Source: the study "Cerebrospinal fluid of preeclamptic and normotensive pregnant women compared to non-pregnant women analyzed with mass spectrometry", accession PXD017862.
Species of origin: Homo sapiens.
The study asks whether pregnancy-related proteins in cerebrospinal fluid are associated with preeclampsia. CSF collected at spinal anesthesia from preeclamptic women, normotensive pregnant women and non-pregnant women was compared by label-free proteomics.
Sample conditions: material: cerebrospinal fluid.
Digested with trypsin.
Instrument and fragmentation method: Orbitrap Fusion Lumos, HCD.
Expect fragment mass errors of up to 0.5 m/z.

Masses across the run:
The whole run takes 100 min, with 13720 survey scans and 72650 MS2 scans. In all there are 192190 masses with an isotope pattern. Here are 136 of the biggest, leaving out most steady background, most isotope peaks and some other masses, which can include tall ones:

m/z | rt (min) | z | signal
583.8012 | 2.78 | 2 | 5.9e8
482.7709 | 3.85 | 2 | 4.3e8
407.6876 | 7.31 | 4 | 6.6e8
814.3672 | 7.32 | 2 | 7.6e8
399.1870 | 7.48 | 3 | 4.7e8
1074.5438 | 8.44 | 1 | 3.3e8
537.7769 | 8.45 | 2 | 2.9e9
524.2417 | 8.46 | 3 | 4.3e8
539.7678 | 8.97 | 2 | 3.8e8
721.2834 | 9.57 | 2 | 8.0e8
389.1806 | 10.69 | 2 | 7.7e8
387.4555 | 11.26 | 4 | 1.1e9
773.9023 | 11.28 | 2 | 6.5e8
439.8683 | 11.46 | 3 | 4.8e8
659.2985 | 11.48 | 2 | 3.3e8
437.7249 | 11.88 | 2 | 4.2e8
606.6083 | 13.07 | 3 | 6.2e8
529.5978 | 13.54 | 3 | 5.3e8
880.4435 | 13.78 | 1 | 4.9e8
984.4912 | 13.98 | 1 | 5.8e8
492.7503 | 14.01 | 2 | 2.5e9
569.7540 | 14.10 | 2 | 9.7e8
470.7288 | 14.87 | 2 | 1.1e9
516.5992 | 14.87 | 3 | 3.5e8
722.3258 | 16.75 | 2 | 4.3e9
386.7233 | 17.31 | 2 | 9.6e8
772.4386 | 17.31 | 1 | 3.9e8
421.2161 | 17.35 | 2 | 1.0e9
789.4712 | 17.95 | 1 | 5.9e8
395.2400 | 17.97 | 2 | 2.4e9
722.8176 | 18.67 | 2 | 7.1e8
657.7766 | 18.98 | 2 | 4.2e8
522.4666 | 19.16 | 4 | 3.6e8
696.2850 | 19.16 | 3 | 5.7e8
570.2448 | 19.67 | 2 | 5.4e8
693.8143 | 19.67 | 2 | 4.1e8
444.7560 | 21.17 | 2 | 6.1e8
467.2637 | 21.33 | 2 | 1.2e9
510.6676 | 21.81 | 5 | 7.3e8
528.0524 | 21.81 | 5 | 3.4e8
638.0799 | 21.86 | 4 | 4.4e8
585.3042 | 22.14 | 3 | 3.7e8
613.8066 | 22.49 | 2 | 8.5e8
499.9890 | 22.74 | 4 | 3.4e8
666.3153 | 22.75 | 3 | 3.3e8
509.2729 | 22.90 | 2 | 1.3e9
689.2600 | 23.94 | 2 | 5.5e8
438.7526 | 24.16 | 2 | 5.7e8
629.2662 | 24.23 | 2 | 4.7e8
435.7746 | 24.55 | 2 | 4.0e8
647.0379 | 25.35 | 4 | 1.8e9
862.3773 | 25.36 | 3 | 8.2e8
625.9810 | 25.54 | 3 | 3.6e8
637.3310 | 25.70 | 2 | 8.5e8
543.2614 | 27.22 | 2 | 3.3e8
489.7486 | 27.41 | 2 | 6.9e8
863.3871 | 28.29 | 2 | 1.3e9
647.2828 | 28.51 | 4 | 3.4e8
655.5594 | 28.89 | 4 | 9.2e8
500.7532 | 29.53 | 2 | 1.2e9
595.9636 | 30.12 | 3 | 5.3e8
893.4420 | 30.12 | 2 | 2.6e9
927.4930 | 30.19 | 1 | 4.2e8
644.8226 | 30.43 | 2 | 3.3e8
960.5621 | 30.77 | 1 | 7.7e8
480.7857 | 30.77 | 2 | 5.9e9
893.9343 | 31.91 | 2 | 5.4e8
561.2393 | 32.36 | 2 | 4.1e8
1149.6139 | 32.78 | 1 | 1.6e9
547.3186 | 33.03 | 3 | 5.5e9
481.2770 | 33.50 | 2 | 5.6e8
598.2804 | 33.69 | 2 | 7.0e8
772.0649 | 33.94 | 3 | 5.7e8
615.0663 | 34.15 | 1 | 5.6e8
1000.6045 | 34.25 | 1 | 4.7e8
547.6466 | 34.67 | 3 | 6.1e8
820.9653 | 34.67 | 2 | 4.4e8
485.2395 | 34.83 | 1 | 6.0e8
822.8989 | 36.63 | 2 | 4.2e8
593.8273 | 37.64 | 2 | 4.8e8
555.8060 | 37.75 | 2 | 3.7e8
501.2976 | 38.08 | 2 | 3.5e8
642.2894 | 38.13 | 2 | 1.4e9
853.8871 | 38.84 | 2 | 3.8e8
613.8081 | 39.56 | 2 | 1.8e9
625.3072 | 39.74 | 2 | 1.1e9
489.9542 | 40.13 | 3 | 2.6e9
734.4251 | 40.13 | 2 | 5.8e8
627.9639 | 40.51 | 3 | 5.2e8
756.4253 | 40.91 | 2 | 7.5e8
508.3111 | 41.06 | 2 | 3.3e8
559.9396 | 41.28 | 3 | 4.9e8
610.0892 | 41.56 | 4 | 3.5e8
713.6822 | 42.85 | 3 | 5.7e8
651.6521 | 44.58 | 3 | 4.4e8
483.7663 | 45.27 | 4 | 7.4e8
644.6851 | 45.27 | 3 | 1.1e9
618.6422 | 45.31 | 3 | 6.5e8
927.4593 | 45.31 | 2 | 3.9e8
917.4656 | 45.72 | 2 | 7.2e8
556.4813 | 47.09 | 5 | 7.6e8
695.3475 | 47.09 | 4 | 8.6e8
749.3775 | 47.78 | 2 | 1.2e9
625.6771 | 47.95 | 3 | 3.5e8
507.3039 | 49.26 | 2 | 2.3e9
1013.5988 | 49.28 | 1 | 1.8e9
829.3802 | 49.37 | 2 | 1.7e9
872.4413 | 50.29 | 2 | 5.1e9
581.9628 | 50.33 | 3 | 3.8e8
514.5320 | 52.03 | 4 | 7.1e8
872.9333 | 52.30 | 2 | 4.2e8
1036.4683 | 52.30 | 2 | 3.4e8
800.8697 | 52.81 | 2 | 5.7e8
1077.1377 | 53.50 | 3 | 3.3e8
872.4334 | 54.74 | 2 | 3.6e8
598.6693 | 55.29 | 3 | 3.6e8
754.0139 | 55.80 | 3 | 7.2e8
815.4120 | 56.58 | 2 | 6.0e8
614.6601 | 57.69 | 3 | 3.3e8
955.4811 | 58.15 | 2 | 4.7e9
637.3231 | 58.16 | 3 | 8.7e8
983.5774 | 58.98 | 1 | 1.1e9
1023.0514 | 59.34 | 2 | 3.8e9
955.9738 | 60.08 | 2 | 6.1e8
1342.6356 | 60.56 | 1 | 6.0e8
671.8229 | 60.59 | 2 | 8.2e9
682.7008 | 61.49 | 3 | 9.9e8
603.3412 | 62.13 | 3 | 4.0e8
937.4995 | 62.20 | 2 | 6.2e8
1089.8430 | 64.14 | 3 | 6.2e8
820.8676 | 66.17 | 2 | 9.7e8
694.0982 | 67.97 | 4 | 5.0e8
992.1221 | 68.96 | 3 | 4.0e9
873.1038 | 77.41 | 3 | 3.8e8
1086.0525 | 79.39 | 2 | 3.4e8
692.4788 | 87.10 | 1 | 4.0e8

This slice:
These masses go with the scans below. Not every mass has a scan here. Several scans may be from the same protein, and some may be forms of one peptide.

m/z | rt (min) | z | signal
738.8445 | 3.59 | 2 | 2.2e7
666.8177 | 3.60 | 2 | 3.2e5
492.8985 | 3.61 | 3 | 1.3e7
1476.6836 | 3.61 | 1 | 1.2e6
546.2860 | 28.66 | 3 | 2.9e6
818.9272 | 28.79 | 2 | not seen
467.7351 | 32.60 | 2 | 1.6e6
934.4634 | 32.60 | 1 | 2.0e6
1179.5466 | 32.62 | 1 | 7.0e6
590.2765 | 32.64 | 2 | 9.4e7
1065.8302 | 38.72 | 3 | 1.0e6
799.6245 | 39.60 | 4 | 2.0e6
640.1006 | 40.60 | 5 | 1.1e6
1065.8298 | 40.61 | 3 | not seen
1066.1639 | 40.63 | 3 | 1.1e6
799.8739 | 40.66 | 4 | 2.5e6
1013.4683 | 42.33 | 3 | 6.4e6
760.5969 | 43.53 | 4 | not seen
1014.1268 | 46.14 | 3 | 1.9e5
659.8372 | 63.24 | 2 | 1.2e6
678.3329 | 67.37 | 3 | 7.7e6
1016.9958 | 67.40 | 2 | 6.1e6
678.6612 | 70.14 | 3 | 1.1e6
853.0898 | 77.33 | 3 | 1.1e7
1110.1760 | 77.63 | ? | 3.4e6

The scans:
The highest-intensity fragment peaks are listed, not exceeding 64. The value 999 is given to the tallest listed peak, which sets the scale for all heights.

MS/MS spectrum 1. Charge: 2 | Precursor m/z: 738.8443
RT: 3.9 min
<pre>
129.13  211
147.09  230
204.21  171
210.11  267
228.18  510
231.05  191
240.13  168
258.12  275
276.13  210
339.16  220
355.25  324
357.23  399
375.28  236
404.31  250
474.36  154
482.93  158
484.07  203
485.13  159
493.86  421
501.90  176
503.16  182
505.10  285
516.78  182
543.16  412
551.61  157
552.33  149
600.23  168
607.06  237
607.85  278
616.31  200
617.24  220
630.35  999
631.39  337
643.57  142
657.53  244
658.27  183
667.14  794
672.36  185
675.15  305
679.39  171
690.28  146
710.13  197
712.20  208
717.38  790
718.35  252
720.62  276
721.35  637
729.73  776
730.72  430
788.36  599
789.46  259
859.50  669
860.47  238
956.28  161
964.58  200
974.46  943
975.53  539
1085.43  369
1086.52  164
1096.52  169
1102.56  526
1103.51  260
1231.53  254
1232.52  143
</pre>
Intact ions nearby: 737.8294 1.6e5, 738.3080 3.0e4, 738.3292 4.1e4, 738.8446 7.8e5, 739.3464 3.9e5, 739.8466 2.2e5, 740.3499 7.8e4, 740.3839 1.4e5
First choice: GSTEQDAASPEKEK [99%]
Protein: Amyloid beta precursor like protein 1 (APLP1, P51693)
Explained peaks:
<pre>
129.13  211 "y1-H2O"
147.09  230 "y1"
204.21  171 "unassigned"
210.11  267 "unassigned"
228.18  510 "b3-H2O"
231.05  191 "unassigned"
240.13  168 "unassigned"
258.12  275 "y2-H2O"
276.13  210 "y2"
339.16  220 "unassigned"
355.25  324 "unassigned"
357.23  399 "b4-H2O"
375.28  236 "b4"
404.31  250 "y3"
474.36  154 "unassigned"
482.93  158 "unassigned"
484.07  203 "unassigned"
485.13  159 "unassigned"
493.86  421 "unassigned"
501.90  176 "unassigned"
503.16  182 "b5"
505.10  285 "unassigned"
516.78  182 "unassigned"
543.16  412 "unassigned"
551.61  157 "unassigned"
552.33  149 "unassigned"
600.23  168 "b6-H2O"
607.06  237 "unassigned"
607.85  278 "unassigned"
616.31  200 "y11 2+"
617.24  220 "unassigned"
630.35  999 "y5"
631.39  337 "y5 13C"
643.57  142 "unassigned"
657.53  244 "unassigned"
658.27  183 "unassigned"
667.14  794 "y12 2+"
672.36  185 "unassigned"
675.15  305 "unassigned"
679.39  171 "unassigned"
690.28  146 "unassigned"
710.13  197 "unassigned"
712.20  208 "unassigned"
717.38  790 "y6"
718.35  252 "y6 13C"
720.62  276 "unassigned"
721.35  637 "unassigned"
729.73  776 "p-H2O 2+"
730.72  430 "unassigned"
788.36  599 "y7"
789.46  259 "y7 13C"
859.50  669 "y8"
860.47  238 "y8 13C"
956.28  161 "unassigned"
964.58  200 "unassigned"
974.46  943 "y9"
975.53  539 "y9 13C"
1085.43  369 "unassigned"
1086.52  164 "unassigned"
1096.52  169 "unassigned"
1102.56  526 "y10"
1103.51  260 "y10 13C"
1231.53  254 "y11"
1232.52  143 "y11 13C"
</pre>

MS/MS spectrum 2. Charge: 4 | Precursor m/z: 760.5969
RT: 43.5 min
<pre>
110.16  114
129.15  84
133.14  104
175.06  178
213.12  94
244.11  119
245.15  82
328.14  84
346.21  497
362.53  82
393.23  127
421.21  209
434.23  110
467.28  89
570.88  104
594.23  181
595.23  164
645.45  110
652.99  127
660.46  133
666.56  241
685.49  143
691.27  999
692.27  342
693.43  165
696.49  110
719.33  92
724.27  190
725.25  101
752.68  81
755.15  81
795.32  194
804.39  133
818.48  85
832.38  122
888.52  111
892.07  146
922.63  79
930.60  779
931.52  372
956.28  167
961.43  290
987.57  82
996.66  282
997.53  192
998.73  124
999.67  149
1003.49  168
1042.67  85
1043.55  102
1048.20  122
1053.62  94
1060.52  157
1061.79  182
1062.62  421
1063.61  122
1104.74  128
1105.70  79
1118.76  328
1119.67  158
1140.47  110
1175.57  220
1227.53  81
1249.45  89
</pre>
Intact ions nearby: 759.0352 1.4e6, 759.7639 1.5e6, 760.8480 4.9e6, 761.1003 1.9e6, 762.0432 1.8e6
First choice: HQ(+0.98)EAQEAC(+57.02)SSQGLILHGSGMLLPC(+57.02)GSDR [80%]; HQEAQ(+0.98)EAC(+57.02)SSQGLILHGSGMLLPC(+57.02)GSDR [15%]
Protein: Amyloid beta precursor like protein 1 (APLP1, P51693)
Explained peaks, assuming the first:
<pre>
110.16  114 "unassigned"
129.15  84 "unassigned"
133.14  104 "unassigned"
175.06  178 "y1"
213.12  94 "unassigned"
244.11  119 "unassigned"
245.15  82 "unassigned"
328.14  84 "unassigned"
346.21  497 "y6 2+"
362.53  82 "unassigned"
393.23  127 "unassigned"
421.21  209 "unassigned"
434.23  110 "y4"
467.28  89 "b4"
570.88  104 "unassigned"
594.23  181 "y5"
595.23  164 "unassigned"
645.45  110 "unassigned"
652.99  127 "unassigned"
660.46  133 "unassigned"
666.56  241 "unassigned"
685.49  143 "unassigned"
691.27  999 "y6"
692.27  342 "y6 13C"
693.43  165 "unassigned"
696.49  110 "unassigned"
719.33  92 "unassigned"
724.27  190 "b6"
725.25  101 "b6 13C"
752.68  81 "unassigned"
755.15  81 "unassigned"
795.32  194 "b7"
804.39  133 "y7"
818.48  85 "b15-H2O 2+"
832.38  122 "unassigned"
888.52  111 "unassigned"
892.07  146 "y17 2+"
922.63  79 "unassigned"
930.60  779 "unassigned"
931.52  372 "unassigned"
956.28  167 "unassigned"
961.43  290 "unassigned"
987.57  82 "b19-H2O 2+"
996.66  282 "b19 2+"
997.53  192 "unassigned"
998.73  124 "unassigned"
999.67  149 "y19 2+"
1003.49  168 "unassigned"
1042.67  85 "unassigned"
1043.55  102 "unassigned"
1048.20  122 "unassigned"
1053.62  94 "unassigned"
1060.52  157 "unassigned"
1061.79  182 "unassigned"
1062.62  421 "unassigned"
1063.61  122 "unassigned"
1104.74  128 "unassigned"
1105.70  79 "unassigned"
1118.76  328 "b21 2+"
1119.67  158 "unassigned"
1140.47  110 "unassigned"
1175.57  220 "unassigned"
1227.53  81 "unassigned"
1249.45  89 "y12"
</pre>

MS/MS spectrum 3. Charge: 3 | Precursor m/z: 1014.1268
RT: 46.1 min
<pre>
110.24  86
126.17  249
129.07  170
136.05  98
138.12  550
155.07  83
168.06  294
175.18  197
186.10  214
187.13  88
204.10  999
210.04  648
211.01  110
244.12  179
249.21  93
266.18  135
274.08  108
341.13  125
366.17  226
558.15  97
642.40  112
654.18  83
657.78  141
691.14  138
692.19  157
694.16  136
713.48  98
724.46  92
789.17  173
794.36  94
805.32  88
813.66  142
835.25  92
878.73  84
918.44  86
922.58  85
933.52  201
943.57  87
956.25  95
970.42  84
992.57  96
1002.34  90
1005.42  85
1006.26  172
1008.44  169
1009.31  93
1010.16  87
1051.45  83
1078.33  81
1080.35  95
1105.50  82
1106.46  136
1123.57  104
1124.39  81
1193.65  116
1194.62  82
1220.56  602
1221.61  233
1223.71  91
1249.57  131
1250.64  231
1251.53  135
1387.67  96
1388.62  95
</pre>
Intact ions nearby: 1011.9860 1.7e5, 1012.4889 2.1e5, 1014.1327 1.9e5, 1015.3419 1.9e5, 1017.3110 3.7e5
First choice: unassigned

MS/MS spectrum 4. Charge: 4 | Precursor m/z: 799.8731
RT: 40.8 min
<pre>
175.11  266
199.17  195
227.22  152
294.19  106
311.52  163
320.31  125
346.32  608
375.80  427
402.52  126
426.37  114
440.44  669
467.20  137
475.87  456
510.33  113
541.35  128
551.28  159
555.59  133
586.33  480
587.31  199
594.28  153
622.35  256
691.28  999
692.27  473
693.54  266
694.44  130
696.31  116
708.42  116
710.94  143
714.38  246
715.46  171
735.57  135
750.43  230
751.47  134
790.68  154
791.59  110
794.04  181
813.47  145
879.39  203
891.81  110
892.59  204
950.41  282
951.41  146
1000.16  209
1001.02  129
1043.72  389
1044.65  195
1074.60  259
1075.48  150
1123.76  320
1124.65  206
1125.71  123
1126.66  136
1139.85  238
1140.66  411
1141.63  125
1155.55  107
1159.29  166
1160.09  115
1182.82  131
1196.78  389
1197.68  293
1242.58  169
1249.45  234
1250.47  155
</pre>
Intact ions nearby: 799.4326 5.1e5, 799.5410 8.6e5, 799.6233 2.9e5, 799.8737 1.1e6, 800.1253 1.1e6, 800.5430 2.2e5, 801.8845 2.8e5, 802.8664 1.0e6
First choice: RHQEAQEAC(+57.02)SSQ(+0.98)GLILHGSGMLLPC(+57.02)GSDR via the M+1 peak [90%]
Protein: Amyloid beta precursor like protein 1 (APLP1, P51693)
Explained peaks:
<pre>
175.11  266 "y1"
199.17  195 "unassigned"
227.22  152 "unassigned"
294.19  106 "b2"
311.52  163 "unassigned"
320.31  125 "unassigned"
346.32  608 "y6 2+"
375.80  427 "b6 2+"
402.52  126 "unassigned"
426.37  114 "unassigned"
440.44  669 "b7 2+"
467.20  137 "unassigned"
475.87  456 "b8 2+"
510.33  113 "unassigned"
541.35  128 "unassigned"
551.28  159 "b4"
555.59  133 "unassigned"
586.33  480 "unassigned"
587.31  199 "unassigned"
594.28  153 "y5 or a5"
622.35  256 "b5"
691.28  999 "y6"
692.27  473 "y6 13C"
693.54  266 "unassigned"
694.44  130 "unassigned"
696.31  116 "y20 3+"
708.42  116 "unassigned"
710.94  143 "unassigned"
714.38  246 "unassigned"
715.46  171 "unassigned"
735.57  135 "unassigned"
750.43  230 "b6 or y14 2+"
751.47  134 "unassigned"
790.68  154 "unassigned"
791.59  110 "unassigned"
794.04  181 "unassigned"
813.47  145 "unassigned"
879.39  203 "b7"
891.81  110 "y17 2+"
892.59  204 "unassigned"
950.41  282 "b8"
951.41  146 "b8 13C"
1000.16  209 "y19 2+"
1001.02  129 "unassigned"
1043.72  389 "y20 2+"
1044.65  195 "unassigned"
1074.60  259 "b20 2+"
1075.48  150 "unassigned"
1123.76  320 "y21 2+"
1124.65  206 "unassigned"
1125.71  123 "unassigned"
1126.66  136 "unassigned"
1139.85  238 "unassigned"
1140.66  411 "unassigned"
1141.63  125 "unassigned"
1155.55  107 "unassigned"
1159.29  166 "y22 2+"
1160.09  115 "unassigned"
1182.82  131 "unassigned"
1196.78  389 "b22 2+"
1197.68  293 "unassigned"
1242.58  169 "unassigned"
1249.45  234 "y12"
1250.47  155 "y12 13C"
</pre>

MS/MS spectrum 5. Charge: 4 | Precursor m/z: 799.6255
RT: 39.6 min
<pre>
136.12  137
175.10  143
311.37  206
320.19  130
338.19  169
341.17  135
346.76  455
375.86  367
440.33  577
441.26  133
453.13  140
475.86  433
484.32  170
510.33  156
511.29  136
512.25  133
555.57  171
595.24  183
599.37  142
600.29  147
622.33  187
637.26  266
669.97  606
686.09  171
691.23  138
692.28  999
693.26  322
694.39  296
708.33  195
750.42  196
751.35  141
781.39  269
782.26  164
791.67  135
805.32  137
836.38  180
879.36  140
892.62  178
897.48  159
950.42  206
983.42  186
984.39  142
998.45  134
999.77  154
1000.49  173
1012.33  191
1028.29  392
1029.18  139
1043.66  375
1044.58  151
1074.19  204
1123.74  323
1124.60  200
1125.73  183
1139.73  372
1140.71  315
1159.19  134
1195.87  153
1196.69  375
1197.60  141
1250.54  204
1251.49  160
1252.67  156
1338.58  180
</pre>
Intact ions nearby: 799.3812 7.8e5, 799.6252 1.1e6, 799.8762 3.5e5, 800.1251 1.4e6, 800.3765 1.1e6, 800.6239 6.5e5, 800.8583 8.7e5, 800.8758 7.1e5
First choice: unassigned

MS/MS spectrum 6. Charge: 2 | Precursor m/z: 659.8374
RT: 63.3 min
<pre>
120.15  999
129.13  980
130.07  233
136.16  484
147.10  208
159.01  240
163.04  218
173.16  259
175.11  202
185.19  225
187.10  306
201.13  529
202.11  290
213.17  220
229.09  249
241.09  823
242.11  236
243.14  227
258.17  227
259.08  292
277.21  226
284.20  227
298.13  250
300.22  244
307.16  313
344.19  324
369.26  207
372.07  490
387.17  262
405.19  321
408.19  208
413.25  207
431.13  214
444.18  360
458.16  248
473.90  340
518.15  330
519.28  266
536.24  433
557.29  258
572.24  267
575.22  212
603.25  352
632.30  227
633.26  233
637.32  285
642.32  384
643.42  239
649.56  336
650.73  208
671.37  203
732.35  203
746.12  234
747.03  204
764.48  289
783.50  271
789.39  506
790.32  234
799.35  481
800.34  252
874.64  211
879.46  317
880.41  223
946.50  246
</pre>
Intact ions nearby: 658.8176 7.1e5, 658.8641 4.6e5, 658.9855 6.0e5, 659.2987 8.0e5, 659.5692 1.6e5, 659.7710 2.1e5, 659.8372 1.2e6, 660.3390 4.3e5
First choice: EAVSGLLIMGAGGGS [99%]
Protein: Amyloid beta precursor like protein 1 (APLP1, P51693)
Explained peaks:
<pre>
120.15  999 "unassigned"
129.13  980 "unassigned"
130.07  233 "unassigned"
136.16  484 "unassigned"
147.10  208 "unassigned"
159.01  240 "unassigned"
163.04  218 "y2"
173.16  259 "a2"
175.11  202 "unassigned"
185.19  225 "unassigned"
187.10  306 "unassigned"
201.13  529 "b2"
202.11  290 "unassigned"
213.17  220 "unassigned"
229.09  249 "unassigned"
241.09  823 "unassigned"
242.11  236 "unassigned"
243.14  227 "unassigned"
258.17  227 "unassigned"
259.08  292 "y4-H2O"
277.21  226 "y4"
284.20  227 "unassigned"
298.13  250 "unassigned"
300.22  244 "b3"
307.16  313 "unassigned"
344.19  324 "unassigned"
369.26  207 "b4-H2O"
372.07  490 "unassigned"
387.17  262 "b4"
405.19  321 "y6"
408.19  208 "unassigned"
413.25  207 "unassigned"
431.13  214 "unassigned"
444.18  360 "b5"
458.16  248 "unassigned"
473.90  340 "unassigned"
518.15  330 "unassigned"
519.28  266 "unassigned"
536.24  433 "y7"
557.29  258 "b6"
572.24  267 "unassigned"
575.22  212 "unassigned"
603.25  352 "unassigned"
632.30  227 "unassigned"
633.26  233 "unassigned"
637.32  285 "unassigned"
642.32  384 "unassigned"
643.42  239 "unassigned"
649.56  336 "unassigned"
650.73  208 "unassigned"
671.37  203 "unassigned"
732.35  203 "unassigned"
746.12  234 "unassigned"
747.03  204 "unassigned"
764.48  289 "unassigned"
783.50  271 "b8"
789.39  506 "unassigned"
790.32  234 "unassigned"
799.35  481 "unassigned"
800.34  252 "unassigned"
874.64  211 "unassigned"
879.46  317 "unassigned"
880.41  223 "unassigned"
946.50  246 "unassigned"
</pre>

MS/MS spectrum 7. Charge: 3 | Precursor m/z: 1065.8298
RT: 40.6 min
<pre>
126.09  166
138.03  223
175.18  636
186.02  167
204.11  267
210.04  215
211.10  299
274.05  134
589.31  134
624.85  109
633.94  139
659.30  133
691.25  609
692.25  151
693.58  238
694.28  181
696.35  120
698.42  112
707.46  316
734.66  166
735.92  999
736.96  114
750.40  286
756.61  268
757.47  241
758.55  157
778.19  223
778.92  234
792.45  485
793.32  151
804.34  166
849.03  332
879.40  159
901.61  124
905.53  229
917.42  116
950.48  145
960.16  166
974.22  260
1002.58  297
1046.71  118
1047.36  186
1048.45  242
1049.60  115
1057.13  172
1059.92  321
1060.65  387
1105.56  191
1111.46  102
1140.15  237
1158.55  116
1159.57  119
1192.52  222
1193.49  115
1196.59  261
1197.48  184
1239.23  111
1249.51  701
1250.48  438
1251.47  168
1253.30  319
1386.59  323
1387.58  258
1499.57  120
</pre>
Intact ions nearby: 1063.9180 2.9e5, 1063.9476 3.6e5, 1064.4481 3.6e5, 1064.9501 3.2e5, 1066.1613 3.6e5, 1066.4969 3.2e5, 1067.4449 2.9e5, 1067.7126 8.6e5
First choice: RHQEAQEAC(+57.02)SSQ(+0.98)GLILHGSGMLLPC(+57.02)GSDR [85%]; RHQEAQ(+0.98)EAC(+57.02)SSQGLILHGSGMLLPC(+57.02)GSDR [5%]
Protein: Amyloid beta precursor like protein 1 (APLP1, P51693)
Explained peaks, assuming the first:
<pre>
126.09  166 "unassigned"
138.03  223 "unassigned"
175.18  636 "y1"
186.02  167 "unassigned"
204.11  267 "unassigned"
210.04  215 "unassigned"
211.10  299 "unassigned"
274.05  134 "unassigned"
589.31  134 "unassigned"
624.85  109 "unassigned"
633.94  139 "unassigned"
659.30  133 "unassigned"
691.25  609 "y6"
692.25  151 "y6 13C"
693.58  238 "unassigned"
694.28  181 "unassigned"
696.35  120 "unassigned"
698.42  112 "unassigned"
707.46  316 "b12 2+"
734.66  166 "unassigned"
735.92  999 "b13 2+"
736.96  114 "unassigned"
750.40  286 "b6 or y14 2+"
756.61  268 "unassigned"
757.47  241 "unassigned"
758.55  157 "unassigned"
778.19  223 "unassigned"
778.92  234 "unassigned"
792.45  485 "b14 2+"
793.32  151 "unassigned"
804.34  166 "y7"
849.03  332 "b15 2+"
879.40  159 "b7"
901.61  124 "unassigned"
905.53  229 "b16 2+"
917.42  116 "y8"
950.48  145 "b8"
960.16  166 "unassigned"
974.22  260 "b17 2+"
1002.58  297 "b18 2+"
1046.71  118 "unassigned"
1047.36  186 "unassigned"
1048.45  242 "y9"
1049.60  115 "y9 13C"
1057.13  172 "unassigned"
1059.92  321 "p-H2O 3+"
1060.65  387 "unassigned"
1105.56  191 "y10"
1111.46  102 "unassigned"
1140.15  237 "b21 2+"
1158.55  116 "unassigned"
1159.57  119 "unassigned"
1192.52  222 "y11"
1193.49  115 "y11 13C"
1196.59  261 "b22 2+"
1197.48  184 "unassigned"
1239.23  111 "unassigned"
1249.51  701 "y12"
1250.48  438 "y12 13C"
1251.47  168 "unassigned"
1253.30  319 "b23 2+"
1386.59  323 "y13"
1387.58  258 "unassigned"
1499.57  120 "y14"
</pre>

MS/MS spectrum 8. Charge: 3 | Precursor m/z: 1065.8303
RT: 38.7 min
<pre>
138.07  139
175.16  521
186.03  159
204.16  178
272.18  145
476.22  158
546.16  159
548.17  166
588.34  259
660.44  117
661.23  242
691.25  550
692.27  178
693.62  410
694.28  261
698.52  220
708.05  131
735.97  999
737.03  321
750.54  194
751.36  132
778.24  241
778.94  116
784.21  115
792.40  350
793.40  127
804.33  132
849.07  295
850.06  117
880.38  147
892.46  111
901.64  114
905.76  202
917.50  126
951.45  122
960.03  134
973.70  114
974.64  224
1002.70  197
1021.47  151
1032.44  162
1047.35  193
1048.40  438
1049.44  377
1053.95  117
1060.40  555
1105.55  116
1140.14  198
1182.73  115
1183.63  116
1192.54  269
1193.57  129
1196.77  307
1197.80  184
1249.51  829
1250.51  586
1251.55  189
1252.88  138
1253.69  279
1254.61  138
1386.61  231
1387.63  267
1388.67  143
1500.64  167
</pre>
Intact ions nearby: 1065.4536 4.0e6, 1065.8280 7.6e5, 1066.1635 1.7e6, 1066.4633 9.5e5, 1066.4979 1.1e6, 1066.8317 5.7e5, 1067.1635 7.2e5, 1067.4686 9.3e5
Same precursor as scan 7, but 2 min earlier. A modification may sit on another residue here, which would move the fragments between the two sites. The peaks in common include that scan's y6, y7, y8, y9, y10, y11, y12 and y13.
First choice: RHQEAQ(+0.98)EAC(+57.02)SSQGLILHGSGMLLPC(+57.02)GSDR [65%]; RHQ(+0.98)EAQEAC(+57.02)SSQGLILHGSGMLLPC(+57.02)GSDR [30%]
Protein: Amyloid beta precursor like protein 1 (APLP1, P51693)
Explained peaks, assuming the first:
<pre>
138.07  139 "unassigned"
175.16  521 "y1"
186.03  159 "unassigned"
204.16  178 "unassigned"
272.18  145 "y2-H2O"
476.22  158 "b8 2+"
546.16  159 "unassigned"
548.17  166 "unassigned"
588.34  259 "unassigned"
660.44  117 "unassigned"
661.23  242 "unassigned"
691.25  550 "y6"
692.27  178 "y6 13C"
693.62  410 "unassigned"
694.28  261 "unassigned"
698.52  220 "unassigned"
708.05  131 "unassigned"
735.97  999 "b13 2+"
737.03  321 "unassigned"
750.54  194 "y14 2+"
751.36  132 "unassigned"
778.24  241 "unassigned"
778.94  116 "unassigned"
784.21  115 "unassigned"
792.40  350 "b14 2+"
793.40  127 "unassigned"
804.33  132 "y7"
849.07  295 "b15 2+"
850.06  117 "unassigned"
880.38  147 "b7"
892.46  111 "unassigned"
901.64  114 "unassigned"
905.76  202 "b16 2+"
917.50  126 "y8"
951.45  122 "b8"
960.03  134 "unassigned"
973.70  114 "unassigned"
974.64  224 "unassigned"
1002.70  197 "b18 2+"
1021.47  151 "unassigned"
1032.44  162 "unassigned"
1047.35  193 "unassigned"
1048.40  438 "y9"
1049.44  377 "unassigned"
1053.95  117 "unassigned"
1060.40  555 "unassigned"
1105.55  116 "y10"
1140.14  198 "b21 2+"
1182.73  115 "unassigned"
1183.63  116 "unassigned"
1192.54  269 "y11"
1193.57  129 "y11 13C"
1196.77  307 "b22 2+"
1197.80  184 "unassigned"
1249.51  829 "y12"
1250.51  586 "y12 13C"
1251.55  189 "unassigned"
1252.88  138 "unassigned"
1253.69  279 "unassigned"
1254.61  138 "unassigned"
1386.61  231 "y13"
1387.63  267 "y26 2+"
1388.67  143 "unassigned"
1500.64  167 "unassigned"
</pre>

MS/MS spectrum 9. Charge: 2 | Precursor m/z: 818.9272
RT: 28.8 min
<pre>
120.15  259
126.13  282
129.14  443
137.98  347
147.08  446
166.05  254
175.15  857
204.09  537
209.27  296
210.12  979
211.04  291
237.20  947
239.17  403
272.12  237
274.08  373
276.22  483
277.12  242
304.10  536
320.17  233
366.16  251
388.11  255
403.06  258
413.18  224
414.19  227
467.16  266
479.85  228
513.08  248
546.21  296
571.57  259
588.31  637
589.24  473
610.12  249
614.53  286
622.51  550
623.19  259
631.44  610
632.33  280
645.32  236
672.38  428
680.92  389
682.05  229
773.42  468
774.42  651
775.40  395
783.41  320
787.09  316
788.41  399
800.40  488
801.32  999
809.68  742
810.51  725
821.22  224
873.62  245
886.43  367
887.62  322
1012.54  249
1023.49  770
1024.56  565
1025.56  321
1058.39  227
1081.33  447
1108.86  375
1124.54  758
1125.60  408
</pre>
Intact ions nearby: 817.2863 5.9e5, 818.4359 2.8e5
First choice: FQ(+0.98)VHTHLQVIEER [95%]
Protein: Amyloid beta precursor like protein 1 (APLP1, P51693)
Explained peaks:
<pre>
120.15  259 "unassigned"
126.13  282 "unassigned"
129.14  443 "unassigned"
137.98  347 "unassigned"
147.08  446 "unassigned"
166.05  254 "unassigned"
175.15  857 "y1"
204.09  537 "unassigned"
209.27  296 "unassigned"
210.12  979 "unassigned"
211.04  291 "unassigned"
237.20  947 "unassigned"
239.17  403 "unassigned"
272.12  237 "unassigned"
274.08  373 "unassigned"
276.22  483 "unassigned"
277.12  242 "unassigned"
304.10  536 "y2"
320.17  233 "unassigned"
366.16  251 "unassigned"
388.11  255 "unassigned"
403.06  258 "unassigned"
413.18  224 "unassigned"
414.19  227 "unassigned"
467.16  266 "unassigned"
479.85  228 "unassigned"
513.08  248 "b4"
546.21  296 "y4"
571.57  259 "unassigned"
588.31  637 "unassigned"
589.24  473 "unassigned"
610.12  249 "unassigned"
614.53  286 "unassigned"
622.51  550 "unassigned"
623.19  259 "unassigned"
631.44  610 "y10 2+"
632.33  280 "unassigned"
645.32  236 "y5"
672.38  428 "unassigned"
680.92  389 "y11 2+"
682.05  229 "unassigned"
773.42  468 "y6"
774.42  651 "unassigned"
775.40  395 "unassigned"
783.41  320 "unassigned"
787.09  316 "unassigned"
788.41  399 "unassigned"
800.40  488 "unassigned"
801.32  999 "unassigned"
809.68  742 "p-H2O 2+"
810.51  725 "unassigned"
821.22  224 "unassigned"
873.62  245 "unassigned"
886.43  367 "y7"
887.62  322 "unassigned"
1012.54  249 "unassigned"
1023.49  770 "y8"
1024.56  565 "y8 13C"
1025.56  321 "unassigned"
1058.39  227 "unassigned"
1081.33  447 "unassigned"
1108.86  375 "unassigned"
1124.54  758 "y9"
1125.60  408 "y9 13C"
</pre>

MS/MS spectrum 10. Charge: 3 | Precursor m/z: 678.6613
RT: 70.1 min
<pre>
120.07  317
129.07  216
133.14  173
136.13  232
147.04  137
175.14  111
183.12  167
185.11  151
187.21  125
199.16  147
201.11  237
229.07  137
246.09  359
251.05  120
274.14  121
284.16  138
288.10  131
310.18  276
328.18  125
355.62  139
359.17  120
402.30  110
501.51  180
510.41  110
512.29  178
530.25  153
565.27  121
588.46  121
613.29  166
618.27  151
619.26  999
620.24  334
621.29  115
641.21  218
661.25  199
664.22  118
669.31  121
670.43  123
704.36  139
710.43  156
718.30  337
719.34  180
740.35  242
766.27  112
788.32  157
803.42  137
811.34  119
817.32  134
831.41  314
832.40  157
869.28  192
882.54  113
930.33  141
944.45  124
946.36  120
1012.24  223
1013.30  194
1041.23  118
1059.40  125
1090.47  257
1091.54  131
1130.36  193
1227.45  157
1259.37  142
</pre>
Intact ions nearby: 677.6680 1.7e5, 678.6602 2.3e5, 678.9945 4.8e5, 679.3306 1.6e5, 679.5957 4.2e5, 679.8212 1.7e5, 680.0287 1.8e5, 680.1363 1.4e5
First choice: unassigned

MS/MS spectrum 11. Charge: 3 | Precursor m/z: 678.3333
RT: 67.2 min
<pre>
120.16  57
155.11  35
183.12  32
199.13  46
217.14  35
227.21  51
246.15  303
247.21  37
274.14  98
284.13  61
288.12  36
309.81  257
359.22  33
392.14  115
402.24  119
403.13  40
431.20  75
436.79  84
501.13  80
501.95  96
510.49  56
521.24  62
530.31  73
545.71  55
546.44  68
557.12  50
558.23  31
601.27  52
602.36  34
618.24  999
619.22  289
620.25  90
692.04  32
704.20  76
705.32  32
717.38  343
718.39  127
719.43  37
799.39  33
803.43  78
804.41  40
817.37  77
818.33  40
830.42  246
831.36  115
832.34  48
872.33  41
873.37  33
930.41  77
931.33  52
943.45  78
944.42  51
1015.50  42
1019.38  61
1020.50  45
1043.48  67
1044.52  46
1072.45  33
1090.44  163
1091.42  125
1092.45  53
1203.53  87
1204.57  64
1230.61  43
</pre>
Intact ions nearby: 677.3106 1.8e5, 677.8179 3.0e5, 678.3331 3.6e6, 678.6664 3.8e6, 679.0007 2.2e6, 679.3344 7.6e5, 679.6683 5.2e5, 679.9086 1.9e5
First choice: C(+57.02)LPGEFVSEALLVPEGC(+57.02)R [99%]
Protein: Amyloid beta precursor like protein 1 (APLP1, P51693)
Explained peaks:
<pre>
120.16  57 "imm. F"
155.11  35 "unassigned"
183.12  32 "unassigned"
199.13  46 "unassigned"
217.14  35 "unassigned"
227.21  51 "unassigned"
246.15  303 "a2"
247.21  37 "unassigned"
274.14  98 "b2"
284.13  61 "unassigned"
288.12  36 "unassigned"
309.81  257 "y5 2+"
359.22  33 "y6 2+"
392.14  115 "y3"
402.24  119 "b7 2+"
403.13  40 "unassigned"
431.20  75 "unassigned"
436.79  84 "unassigned"
501.13  80 "unassigned"
501.95  96 "unassigned"
510.49  56 "unassigned"
521.24  62 "y4"
530.31  73 "unassigned"
545.71  55 "b10 2+"
546.44  68 "unassigned"
557.12  50 "b5"
558.23  31 "unassigned"
601.27  52 "y5-NH3"
602.36  34 "unassigned"
618.24  999 "y5"
619.22  289 "y5 13C"
620.25  90 "unassigned"
692.04  32 "unassigned"
704.20  76 "b6"
705.32  32 "b6 13C"
717.38  343 "y6"
718.39  127 "y6 13C"
719.43  37 "unassigned"
799.39  33 "unassigned"
803.43  78 "unassigned"
804.41  40 "unassigned"
817.37  77 "unassigned"
818.33  40 "unassigned"
830.42  246 "y7"
831.36  115 "y7 13C"
832.34  48 "unassigned"
872.33  41 "b8-H2O"
873.37  33 "unassigned"
930.41  77 "unassigned"
931.33  52 "unassigned"
943.45  78 "y8"
944.42  51 "y8 13C"
1015.50  42 "unassigned"
1019.38  61 "b9"
1020.50  45 "b9 13C"
1043.48  67 "unassigned"
1044.52  46 "unassigned"
1072.45  33 "b10-H2O"
1090.44  163 "b10"
1091.42  125 "b10 13C"
1092.45  53 "unassigned"
1203.53  87 "b11"
1204.57  64 "b11 13C"
1230.61  43 "y11"
</pre>

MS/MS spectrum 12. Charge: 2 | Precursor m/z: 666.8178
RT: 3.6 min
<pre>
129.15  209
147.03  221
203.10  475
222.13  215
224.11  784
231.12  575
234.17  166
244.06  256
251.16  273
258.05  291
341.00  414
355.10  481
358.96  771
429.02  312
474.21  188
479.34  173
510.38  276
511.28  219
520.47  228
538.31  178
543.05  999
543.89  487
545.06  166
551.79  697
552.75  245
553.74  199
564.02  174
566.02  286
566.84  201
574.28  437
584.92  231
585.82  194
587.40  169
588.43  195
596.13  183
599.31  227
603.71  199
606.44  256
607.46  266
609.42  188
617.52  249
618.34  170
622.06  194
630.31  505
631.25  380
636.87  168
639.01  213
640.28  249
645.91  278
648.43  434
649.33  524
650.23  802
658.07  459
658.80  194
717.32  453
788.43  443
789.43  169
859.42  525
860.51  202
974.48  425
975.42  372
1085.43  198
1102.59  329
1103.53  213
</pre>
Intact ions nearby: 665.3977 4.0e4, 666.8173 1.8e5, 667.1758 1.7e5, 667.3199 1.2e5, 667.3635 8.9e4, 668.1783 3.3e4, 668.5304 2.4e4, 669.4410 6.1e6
Relative to scan 1, the neutral mass is about 144.05 Da lighter. The two peak together, so the shorter may have broken off the longer in the ion source. Shared peaks include that scan's y1, y5, y6, y7, y8, y9 and y10. Moved by the same mass: scan 1's b4 to 231.12 (b2 here).
First choice: TEQDAASPEKEK [99%]
Protein: Amyloid beta precursor like protein 1 (APLP1, P51693)
Explained peaks:
<pre>
129.15  209 "y1-H2O"
147.03  221 "y1"
203.10  475 "a2"
222.13  215 "unassigned"
224.11  784 "unassigned"
231.12  575 "b2"
234.17  166 "unassigned"
244.06  256 "unassigned"
251.16  273 "unassigned"
258.05  291 "unassigned"
341.00  414 "unassigned"
355.10  481 "unassigned"
358.96  771 "unassigned"
429.02  312 "unassigned"
474.21  188 "b4"
479.34  173 "unassigned"
510.38  276 "unassigned"
511.28  219 "unassigned"
520.47  228 "unassigned"
538.31  178 "unassigned"
543.05  999 "unassigned"
543.89  487 "unassigned"
545.06  166 "unassigned"
551.79  697 "y10 2+"
552.75  245 "unassigned"
553.74  199 "unassigned"
564.02  174 "unassigned"
566.02  286 "unassigned"
566.84  201 "unassigned"
574.28  437 "unassigned"
584.92  231 "unassigned"
585.82  194 "unassigned"
587.40  169 "unassigned"
588.43  195 "unassigned"
596.13  183 "unassigned"
599.31  227 "b6-NH3"
603.71  199 "unassigned"
606.44  256 "unassigned"
607.46  266 "unassigned"
609.42  188 "unassigned"
617.52  249 "unassigned"
618.34  170 "unassigned"
622.06  194 "unassigned"
630.31  505 "y5"
631.25  380 "unassigned"
636.87  168 "unassigned"
639.01  213 "unassigned"
640.28  249 "unassigned"
645.91  278 "unassigned"
648.43  434 "unassigned"
649.33  524 "unassigned"
650.23  802 "unassigned"
658.07  459 "p-H2O 2+"
658.80  194 "unassigned"
717.32  453 "y6"
788.43  443 "y7"
789.43  169 "y7 13C"
859.42  525 "y8"
860.51  202 "y8 13C"
974.48  425 "y9"
975.42  372 "unassigned"
1085.43  198 "unassigned"
1102.59  329 "y10"
1103.53  213 "y10 13C"
</pre>

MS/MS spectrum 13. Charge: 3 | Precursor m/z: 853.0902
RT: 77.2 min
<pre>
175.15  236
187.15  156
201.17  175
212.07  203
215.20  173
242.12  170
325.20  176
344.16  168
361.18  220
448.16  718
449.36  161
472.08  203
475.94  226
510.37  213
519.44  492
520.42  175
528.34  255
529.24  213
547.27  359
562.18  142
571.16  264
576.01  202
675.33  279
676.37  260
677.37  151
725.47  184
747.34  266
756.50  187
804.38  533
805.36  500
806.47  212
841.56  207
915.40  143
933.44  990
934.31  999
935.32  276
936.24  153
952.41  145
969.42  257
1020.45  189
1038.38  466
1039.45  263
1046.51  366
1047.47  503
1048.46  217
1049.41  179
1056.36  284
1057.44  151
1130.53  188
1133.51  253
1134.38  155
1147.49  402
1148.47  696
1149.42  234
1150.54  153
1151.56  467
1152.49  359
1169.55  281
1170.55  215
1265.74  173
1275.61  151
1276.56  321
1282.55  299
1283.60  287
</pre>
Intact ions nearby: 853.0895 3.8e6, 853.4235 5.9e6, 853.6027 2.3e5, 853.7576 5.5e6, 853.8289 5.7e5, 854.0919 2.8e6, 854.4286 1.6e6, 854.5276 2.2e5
First choice: Q(+0.98)ALNEHFQSILQTLEEQVSGER [75%]; QALN(+0.98)EHFQSILQTLEEQVSGER [20%]
Protein: Amyloid beta precursor like protein 1 (APLP1, P51693)
Explained peaks, assuming the first:
<pre>
175.15  236 "y1"
187.15  156 "unassigned"
201.17  175 "b2"
212.07  203 "unassigned"
215.20  173 "unassigned"
242.12  170 "unassigned"
325.20  176 "unassigned"
344.16  168 "y3-NH3"
361.18  220 "y3"
448.16  718 "y4"
449.36  161 "unassigned"
472.08  203 "unassigned"
475.94  226 "unassigned"
510.37  213 "unassigned"
519.44  492 "unassigned"
520.42  175 "unassigned"
528.34  255 "unassigned"
529.24  213 "unassigned"
547.27  359 "y5"
562.18  142 "unassigned"
571.16  264 "unassigned"
576.01  202 "unassigned"
675.33  279 "y6"
676.37  260 "unassigned"
677.37  151 "unassigned"
725.47  184 "unassigned"
747.34  266 "b13-H2O 2+"
756.50  187 "b13 2+"
804.38  533 "y7"
805.36  500 "unassigned"
806.47  212 "unassigned"
841.56  207 "unassigned"
915.40  143 "y8-H2O"
933.44  990 "y8"
934.31  999 "unassigned"
935.32  276 "unassigned"
936.24  153 "unassigned"
952.41  145 "b8-NH3"
969.42  257 "b8"
1020.45  189 "unassigned"
1038.38  466 "b9-H2O"
1039.45  263 "unassigned"
1046.51  366 "y9"
1047.47  503 "unassigned"
1048.46  217 "unassigned"
1049.41  179 "unassigned"
1056.36  284 "unassigned"
1057.44  151 "unassigned"
1130.53  188 "y10-NH3"
1133.51  253 "unassigned"
1134.38  155 "unassigned"
1147.49  402 "y10"
1148.47  696 "unassigned"
1149.42  234 "unassigned"
1150.54  153 "unassigned"
1151.56  467 "b10-H2O"
1152.49  359 "b10-H2O 13C"
1169.55  281 "b10"
1170.55  215 "b10 13C"
1265.74  173 "unassigned"
1275.61  151 "y11"
1276.56  321 "unassigned"
1282.55  299 "b11"
1283.60  287 "b11 13C"
</pre>

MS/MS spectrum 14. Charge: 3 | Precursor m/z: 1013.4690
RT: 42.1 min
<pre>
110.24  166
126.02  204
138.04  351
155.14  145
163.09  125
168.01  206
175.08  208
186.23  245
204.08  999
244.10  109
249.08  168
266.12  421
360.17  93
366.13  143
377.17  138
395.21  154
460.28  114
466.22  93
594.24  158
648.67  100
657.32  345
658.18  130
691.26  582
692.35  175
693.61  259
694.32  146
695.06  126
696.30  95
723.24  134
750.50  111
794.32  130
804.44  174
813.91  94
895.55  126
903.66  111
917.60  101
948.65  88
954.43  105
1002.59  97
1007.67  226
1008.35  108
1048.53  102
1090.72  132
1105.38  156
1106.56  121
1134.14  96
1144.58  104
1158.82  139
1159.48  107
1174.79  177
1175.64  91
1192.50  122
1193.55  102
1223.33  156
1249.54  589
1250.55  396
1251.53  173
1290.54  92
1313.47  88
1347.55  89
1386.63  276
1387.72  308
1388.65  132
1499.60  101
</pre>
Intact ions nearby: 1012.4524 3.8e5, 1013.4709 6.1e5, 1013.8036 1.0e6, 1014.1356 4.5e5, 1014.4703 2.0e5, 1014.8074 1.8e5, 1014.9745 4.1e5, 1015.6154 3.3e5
Relative to scan 7, the neutral mass is about 157.08 Da lighter. Shared peaks include that scan's y6, y7, y9, y10, y11, y12, y13 and y14. Moved by the same mass, divided by the ion's charge: scan 7's b13 2+ to 657.32 (b12 2+ here), b17 2+ to 895.55 (b16 2+ here), b23 2+ to 1174.79 (b22 2+ here).
First choice: HQEAQEAC(+57.02)SSQGLILHGSGMLLPC(+57.02)GSDR [99%]
Protein: Amyloid beta precursor like protein 1 (APLP1, P51693)
Explained peaks:
<pre>
110.24  166 "unassigned"
126.02  204 "unassigned"
138.04  351 "unassigned"
155.14  145 "unassigned"
163.09  125 "unassigned"
168.01  206 "unassigned"
175.08  208 "y1"
186.23  245 "unassigned"
204.08  999 "unassigned"
244.10  109 "unassigned"
249.08  168 "b2-NH3"
266.12  421 "b2"
360.17  93 "y3-NH3"
366.13  143 "unassigned"
377.17  138 "y3"
395.21  154 "b3"
460.28  114 "unassigned"
466.22  93 "b4"
594.24  158 "y5 or b5"
648.67  100 "unassigned"
657.32  345 "b12 2+"
658.18  130 "unassigned"
691.26  582 "y6"
692.35  175 "y6 13C"
693.61  259 "unassigned"
694.32  146 "unassigned"
695.06  126 "unassigned"
696.30  95 "unassigned"
723.24  134 "b6"
750.50  111 "y14 2+"
794.32  130 "b7"
804.44  174 "y7"
813.91  94 "unassigned"
895.55  126 "b16 2+"
903.66  111 "unassigned"
917.60  101 "unassigned"
948.65  88 "unassigned"
954.43  105 "b8"
1002.59  97 "unassigned"
1007.67  226 "p-H2O 3+"
1008.35  108 "unassigned"
1048.53  102 "y9"
1090.72  132 "unassigned"
1105.38  156 "y10"
1106.56  121 "y10 13C"
1134.14  96 "unassigned"
1144.58  104 "unassigned"
1158.82  139 "y22 2+"
1159.48  107 "unassigned"
1174.79  177 "b22 2+"
1175.64  91 "unassigned"
1192.50  122 "y11"
1193.55  102 "y11 13C"
1223.33  156 "y23 2+ or b23 2+"
1249.54  589 "y12"
1250.55  396 "y12 13C"
1251.53  173 "unassigned"
1290.54  92 "unassigned"
1313.47  88 "b12"
1347.55  89 "unassigned"
1386.63  276 "y13"
1387.72  308 "unassigned"
1388.65  132 "unassigned"
1499.60  101 "y14"
</pre>

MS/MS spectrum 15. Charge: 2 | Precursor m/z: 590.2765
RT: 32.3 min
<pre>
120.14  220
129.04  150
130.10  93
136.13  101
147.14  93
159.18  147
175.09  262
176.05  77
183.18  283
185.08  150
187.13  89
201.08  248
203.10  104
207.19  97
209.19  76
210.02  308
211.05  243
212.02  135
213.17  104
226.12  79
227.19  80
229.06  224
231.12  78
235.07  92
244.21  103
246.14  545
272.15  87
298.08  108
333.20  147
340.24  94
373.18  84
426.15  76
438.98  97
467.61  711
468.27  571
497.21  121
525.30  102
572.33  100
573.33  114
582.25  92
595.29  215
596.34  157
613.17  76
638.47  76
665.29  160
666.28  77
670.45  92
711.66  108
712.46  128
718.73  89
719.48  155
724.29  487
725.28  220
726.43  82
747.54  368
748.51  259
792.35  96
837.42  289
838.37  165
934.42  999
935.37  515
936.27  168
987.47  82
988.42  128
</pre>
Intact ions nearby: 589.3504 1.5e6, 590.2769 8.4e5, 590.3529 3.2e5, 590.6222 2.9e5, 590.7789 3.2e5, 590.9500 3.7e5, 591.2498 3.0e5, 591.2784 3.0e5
First choice: MNPLEQYER [99%]
Protein: Amyloid beta precursor like protein 1 (APLP1, P51693)
Explained peaks:
<pre>
120.14  220 "unassigned"
129.04  150 "unassigned"
130.10  93 "unassigned"
136.13  101 "imm. Y"
147.14  93 "unassigned"
159.18  147 "unassigned"
175.09  262 "y1"
176.05  77 "unassigned"
183.18  283 "unassigned"
185.08  150 "unassigned"
187.13  89 "unassigned"
201.08  248 "unassigned"
203.10  104 "unassigned"
207.19  97 "unassigned"
209.19  76 "unassigned"
210.02  308 "unassigned"
211.05  243 "unassigned"
212.02  135 "unassigned"
213.17  104 "unassigned"
226.12  79 "unassigned"
227.19  80 "unassigned"
229.06  224 "b2-NH3"
231.12  78 "unassigned"
235.07  92 "unassigned"
244.21  103 "unassigned"
246.14  545 "b2"
272.15  87 "unassigned"
298.08  108 "unassigned"
333.20  147 "unassigned"
340.24  94 "unassigned"
373.18  84 "unassigned"
426.15  76 "unassigned"
438.98  97 "unassigned"
467.61  711 "y7 2+"
468.27  571 "unassigned"
497.21  121 "unassigned"
525.30  102 "unassigned"
572.33  100 "unassigned"
573.33  114 "unassigned"
582.25  92 "unassigned"
595.29  215 "y4"
596.34  157 "unassigned"
613.17  76 "unassigned"
638.47  76 "unassigned"
665.29  160 "unassigned"
666.28  77 "unassigned"
670.45  92 "unassigned"
711.66  108 "unassigned"
712.46  128 "unassigned"
718.73  89 "unassigned"
719.48  155 "unassigned"
724.29  487 "y5"
725.28  220 "y5 13C"
726.43  82 "unassigned"
747.54  368 "unassigned"
748.51  259 "unassigned"
792.35  96 "unassigned"
837.42  289 "y6"
838.37  165 "y6 13C"
934.42  999 "y7"
935.37  515 "y7 13C"
936.27  168 "unassigned"
987.47  82 "b8-H2O"
988.42  128 "b8-NH3"
</pre>

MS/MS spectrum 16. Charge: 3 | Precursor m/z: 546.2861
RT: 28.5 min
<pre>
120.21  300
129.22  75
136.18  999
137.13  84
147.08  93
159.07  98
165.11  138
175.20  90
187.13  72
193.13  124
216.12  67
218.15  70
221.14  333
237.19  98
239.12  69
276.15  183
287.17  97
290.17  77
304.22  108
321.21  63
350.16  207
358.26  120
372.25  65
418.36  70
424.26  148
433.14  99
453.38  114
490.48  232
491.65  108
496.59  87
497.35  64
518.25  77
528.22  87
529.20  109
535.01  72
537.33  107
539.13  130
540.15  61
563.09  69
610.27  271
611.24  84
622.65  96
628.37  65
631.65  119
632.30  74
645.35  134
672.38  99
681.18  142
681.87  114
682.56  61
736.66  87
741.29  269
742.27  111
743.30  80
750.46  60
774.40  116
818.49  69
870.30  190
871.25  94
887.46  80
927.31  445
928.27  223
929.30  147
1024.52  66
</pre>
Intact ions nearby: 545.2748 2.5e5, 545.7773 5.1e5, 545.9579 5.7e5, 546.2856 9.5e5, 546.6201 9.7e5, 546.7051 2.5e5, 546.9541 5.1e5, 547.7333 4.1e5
Same neutral mass as scan 9, at another charge and at about the same time. A modification may sit on another residue here, which would move the fragments between the two sites. Shared peaks include scan 9's y1, y2 and y5.
First choice: FQVHTHLQ(+0.98)VIEER [99%]
Protein: Amyloid beta precursor like protein 1 (APLP1, P51693)
Explained peaks:
<pre>
120.21  300 "imm. F"
129.22  75 "unassigned"
136.18  999 "unassigned"
137.13  84 "unassigned"
147.08  93 "unassigned"
159.07  98 "unassigned"
165.11  138 "unassigned"
175.20  90 "y1"
187.13  72 "unassigned"
193.13  124 "unassigned"
216.12  67 "unassigned"
218.15  70 "unassigned"
221.14  333 "unassigned"
237.19  98 "unassigned"
239.12  69 "unassigned"
276.15  183 "b2"
287.17  97 "y2-NH3"
290.17  77 "unassigned"
304.22  108 "y2"
321.21  63 "unassigned"
350.16  207 "unassigned"
358.26  120 "b3-NH3"
372.25  65 "unassigned"
418.36  70 "unassigned"
424.26  148 "unassigned"
433.14  99 "y3"
453.38  114 "unassigned"
490.48  232 "unassigned"
491.65  108 "unassigned"
496.59  87 "unassigned"
497.35  64 "unassigned"
518.25  77 "unassigned"
528.22  87 "y4-H2O"
529.20  109 "y4-NH3"
535.01  72 "unassigned"
537.33  107 "b9-H2O 2+"
539.13  130 "unassigned"
540.15  61 "unassigned"
563.09  69 "unassigned"
610.27  271 "unassigned"
611.24  84 "unassigned"
622.65  96 "unassigned"
628.37  65 "y5-NH3"
631.65  119 "unassigned"
632.30  74 "unassigned"
645.35  134 "y5"
672.38  99 "unassigned"
681.18  142 "unassigned"
681.87  114 "unassigned"
682.56  61 "unassigned"
736.66  87 "unassigned"
741.29  269 "unassigned"
742.27  111 "unassigned"
743.30  80 "unassigned"
750.46  60 "b6"
774.40  116 "y6"
818.49  69 "unassigned"
870.30  190 "unassigned"
871.25  94 "unassigned"
887.46  80 "y7"
927.31  445 "unassigned"
928.27  223 "unassigned"
929.30  147 "unassigned"
1024.52  66 "y8"
</pre>

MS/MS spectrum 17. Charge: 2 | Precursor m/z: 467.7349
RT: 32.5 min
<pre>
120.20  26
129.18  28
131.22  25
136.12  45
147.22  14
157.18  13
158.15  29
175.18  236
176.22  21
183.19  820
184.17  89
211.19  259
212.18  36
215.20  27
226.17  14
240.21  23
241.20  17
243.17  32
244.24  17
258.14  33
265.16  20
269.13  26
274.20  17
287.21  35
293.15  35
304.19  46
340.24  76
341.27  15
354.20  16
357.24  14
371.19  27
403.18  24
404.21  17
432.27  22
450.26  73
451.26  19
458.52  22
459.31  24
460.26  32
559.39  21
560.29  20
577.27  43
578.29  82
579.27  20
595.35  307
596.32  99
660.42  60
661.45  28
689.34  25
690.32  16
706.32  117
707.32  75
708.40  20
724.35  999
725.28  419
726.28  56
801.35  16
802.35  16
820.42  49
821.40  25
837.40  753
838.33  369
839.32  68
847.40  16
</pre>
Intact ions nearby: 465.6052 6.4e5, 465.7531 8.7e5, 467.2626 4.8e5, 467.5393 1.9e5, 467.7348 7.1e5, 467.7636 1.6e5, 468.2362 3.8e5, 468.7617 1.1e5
Against scan 15, the neutral mass is about 245.08 Da lighter. The peaks in common include scan 15's y1, y4, y5 and y6.
First choice: PLEQYER [99%]
Protein: Amyloid beta precursor like protein 1 (APLP1, P51693)
Explained peaks:
<pre>
120.20  26 "unassigned"
129.18  28 "unassigned"
131.22  25 "unassigned"
136.12  45 "imm. Y"
147.22  14 "unassigned"
157.18  13 "unassigned"
158.15  29 "y1-NH3"
175.18  236 "y1"
176.22  21 "unassigned"
183.19  820 "a2"
184.17  89 "unassigned"
211.19  259 "b2"
212.18  36 "unassigned"
215.20  27 "unassigned"
226.17  14 "unassigned"
240.21  23 "unassigned"
241.20  17 "unassigned"
243.17  32 "unassigned"
244.24  17 "unassigned"
258.14  33 "unassigned"
265.16  20 "unassigned"
269.13  26 "unassigned"
274.20  17 "unassigned"
287.21  35 "y2-NH3"
293.15  35 "unassigned"
304.19  46 "y2"
340.24  76 "b3"
341.27  15 "unassigned"
354.20  16 "unassigned"
357.24  14 "unassigned"
371.19  27 "unassigned"
403.18  24 "unassigned"
404.21  17 "unassigned"
432.27  22 "unassigned"
450.26  73 "unassigned"
451.26  19 "unassigned"
458.52  22 "unassigned"
459.31  24 "unassigned"
460.26  32 "unassigned"
559.39  21 "unassigned"
560.29  20 "unassigned"
577.27  43 "y4-H2O"
578.29  82 "y4-NH3"
579.27  20 "y4-NH3 13C"
595.35  307 "y4"
596.32  99 "y4 13C"
660.42  60 "unassigned"
661.45  28 "unassigned"
689.34  25 "unassigned"
690.32  16 "unassigned"
706.32  117 "y5-H2O"
707.32  75 "unassigned"
708.40  20 "unassigned"
724.35  999 "y5"
725.28  419 "y5 13C"
726.28  56 "unassigned"
801.35  16 "unassigned"
802.35  16 "unassigned"
820.42  49 "y6-NH3"
821.40  25 "y6-NH3 13C"
837.40  753 "y6"
838.33  369 "y6 13C"
839.32  68 "unassigned"
847.40  16 "unassigned"
</pre>

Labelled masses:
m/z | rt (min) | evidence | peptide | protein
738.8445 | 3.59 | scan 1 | GSTEQDAASPEKEK | APLP1
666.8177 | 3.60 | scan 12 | TEQDAASPEKEK | APLP1
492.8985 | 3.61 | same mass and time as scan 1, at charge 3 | GSTEQDAASPEKEK | APLP1
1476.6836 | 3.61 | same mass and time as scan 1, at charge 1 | GSTEQDAASPEKEK | APLP1
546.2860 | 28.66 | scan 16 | FQVHTHLQ(+0.98)VIEER | APLP1
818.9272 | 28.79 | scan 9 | FQ(+0.98)VHTHLQVIEER | APLP1
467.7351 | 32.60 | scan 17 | PLEQYER | APLP1
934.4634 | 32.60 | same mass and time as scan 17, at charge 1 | PLEQYER | APLP1
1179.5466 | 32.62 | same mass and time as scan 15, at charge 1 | MNPLEQYER | APLP1
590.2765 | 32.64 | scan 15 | MNPLEQYER | APLP1
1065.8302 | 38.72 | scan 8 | RHQEAQ(+0.98)EAC(+57.02)SSQGLILHGSGMLLPC(+57.02)GSDR (site uncertain) | APLP1
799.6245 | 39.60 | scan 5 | unassigned | -
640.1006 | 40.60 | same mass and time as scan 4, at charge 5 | RHQEAQEAC(+57.02)SSQ(+0.98)GLILHGSGMLLPC(+57.02)GSDR via the M+1 peak | APLP1
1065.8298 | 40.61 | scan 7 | RHQEAQEAC(+57.02)SSQ(+0.98)GLILHGSGMLLPC(+57.02)GSDR (site uncertain) | APLP1
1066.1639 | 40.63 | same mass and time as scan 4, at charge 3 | RHQEAQEAC(+57.02)SSQ(+0.98)GLILHGSGMLLPC(+57.02)GSDR via the M+1 peak | APLP1
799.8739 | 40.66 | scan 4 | RHQEAQEAC(+57.02)SSQ(+0.98)GLILHGSGMLLPC(+57.02)GSDR via the M+1 peak | APLP1
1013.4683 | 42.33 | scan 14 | HQEAQEAC(+57.02)SSQGLILHGSGMLLPC(+57.02)GSDR | APLP1
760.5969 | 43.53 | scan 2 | HQ(+0.98)EAQEAC(+57.02)SSQGLILHGSGMLLPC(+57.02)GSDR (site uncertain) | APLP1
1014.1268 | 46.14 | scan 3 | unassigned | -
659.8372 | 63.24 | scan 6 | EAVSGLLIMGAGGGS | APLP1
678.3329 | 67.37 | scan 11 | C(+57.02)LPGEFVSEALLVPEGC(+57.02)R | APLP1
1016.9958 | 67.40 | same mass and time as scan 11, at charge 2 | C(+57.02)LPGEFVSEALLVPEGC(+57.02)R | APLP1
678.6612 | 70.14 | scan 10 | unassigned | -
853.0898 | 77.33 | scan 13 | Q(+0.98)ALNEHFQSILQTLEEQVSGER (site uncertain) | APLP1
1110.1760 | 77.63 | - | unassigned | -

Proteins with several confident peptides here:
- Scans 1, 2, 4, 6, 7, 8, 9, 11, 12, 13, 14, 15, 16 and 17: 10 peptides of Amyloid beta precursor like protein 1 (APLP1, P51693). These scans cover residues 140-157, 173-201, 348-369, 447-459, 526-548 and 580-594 of its 650 residues.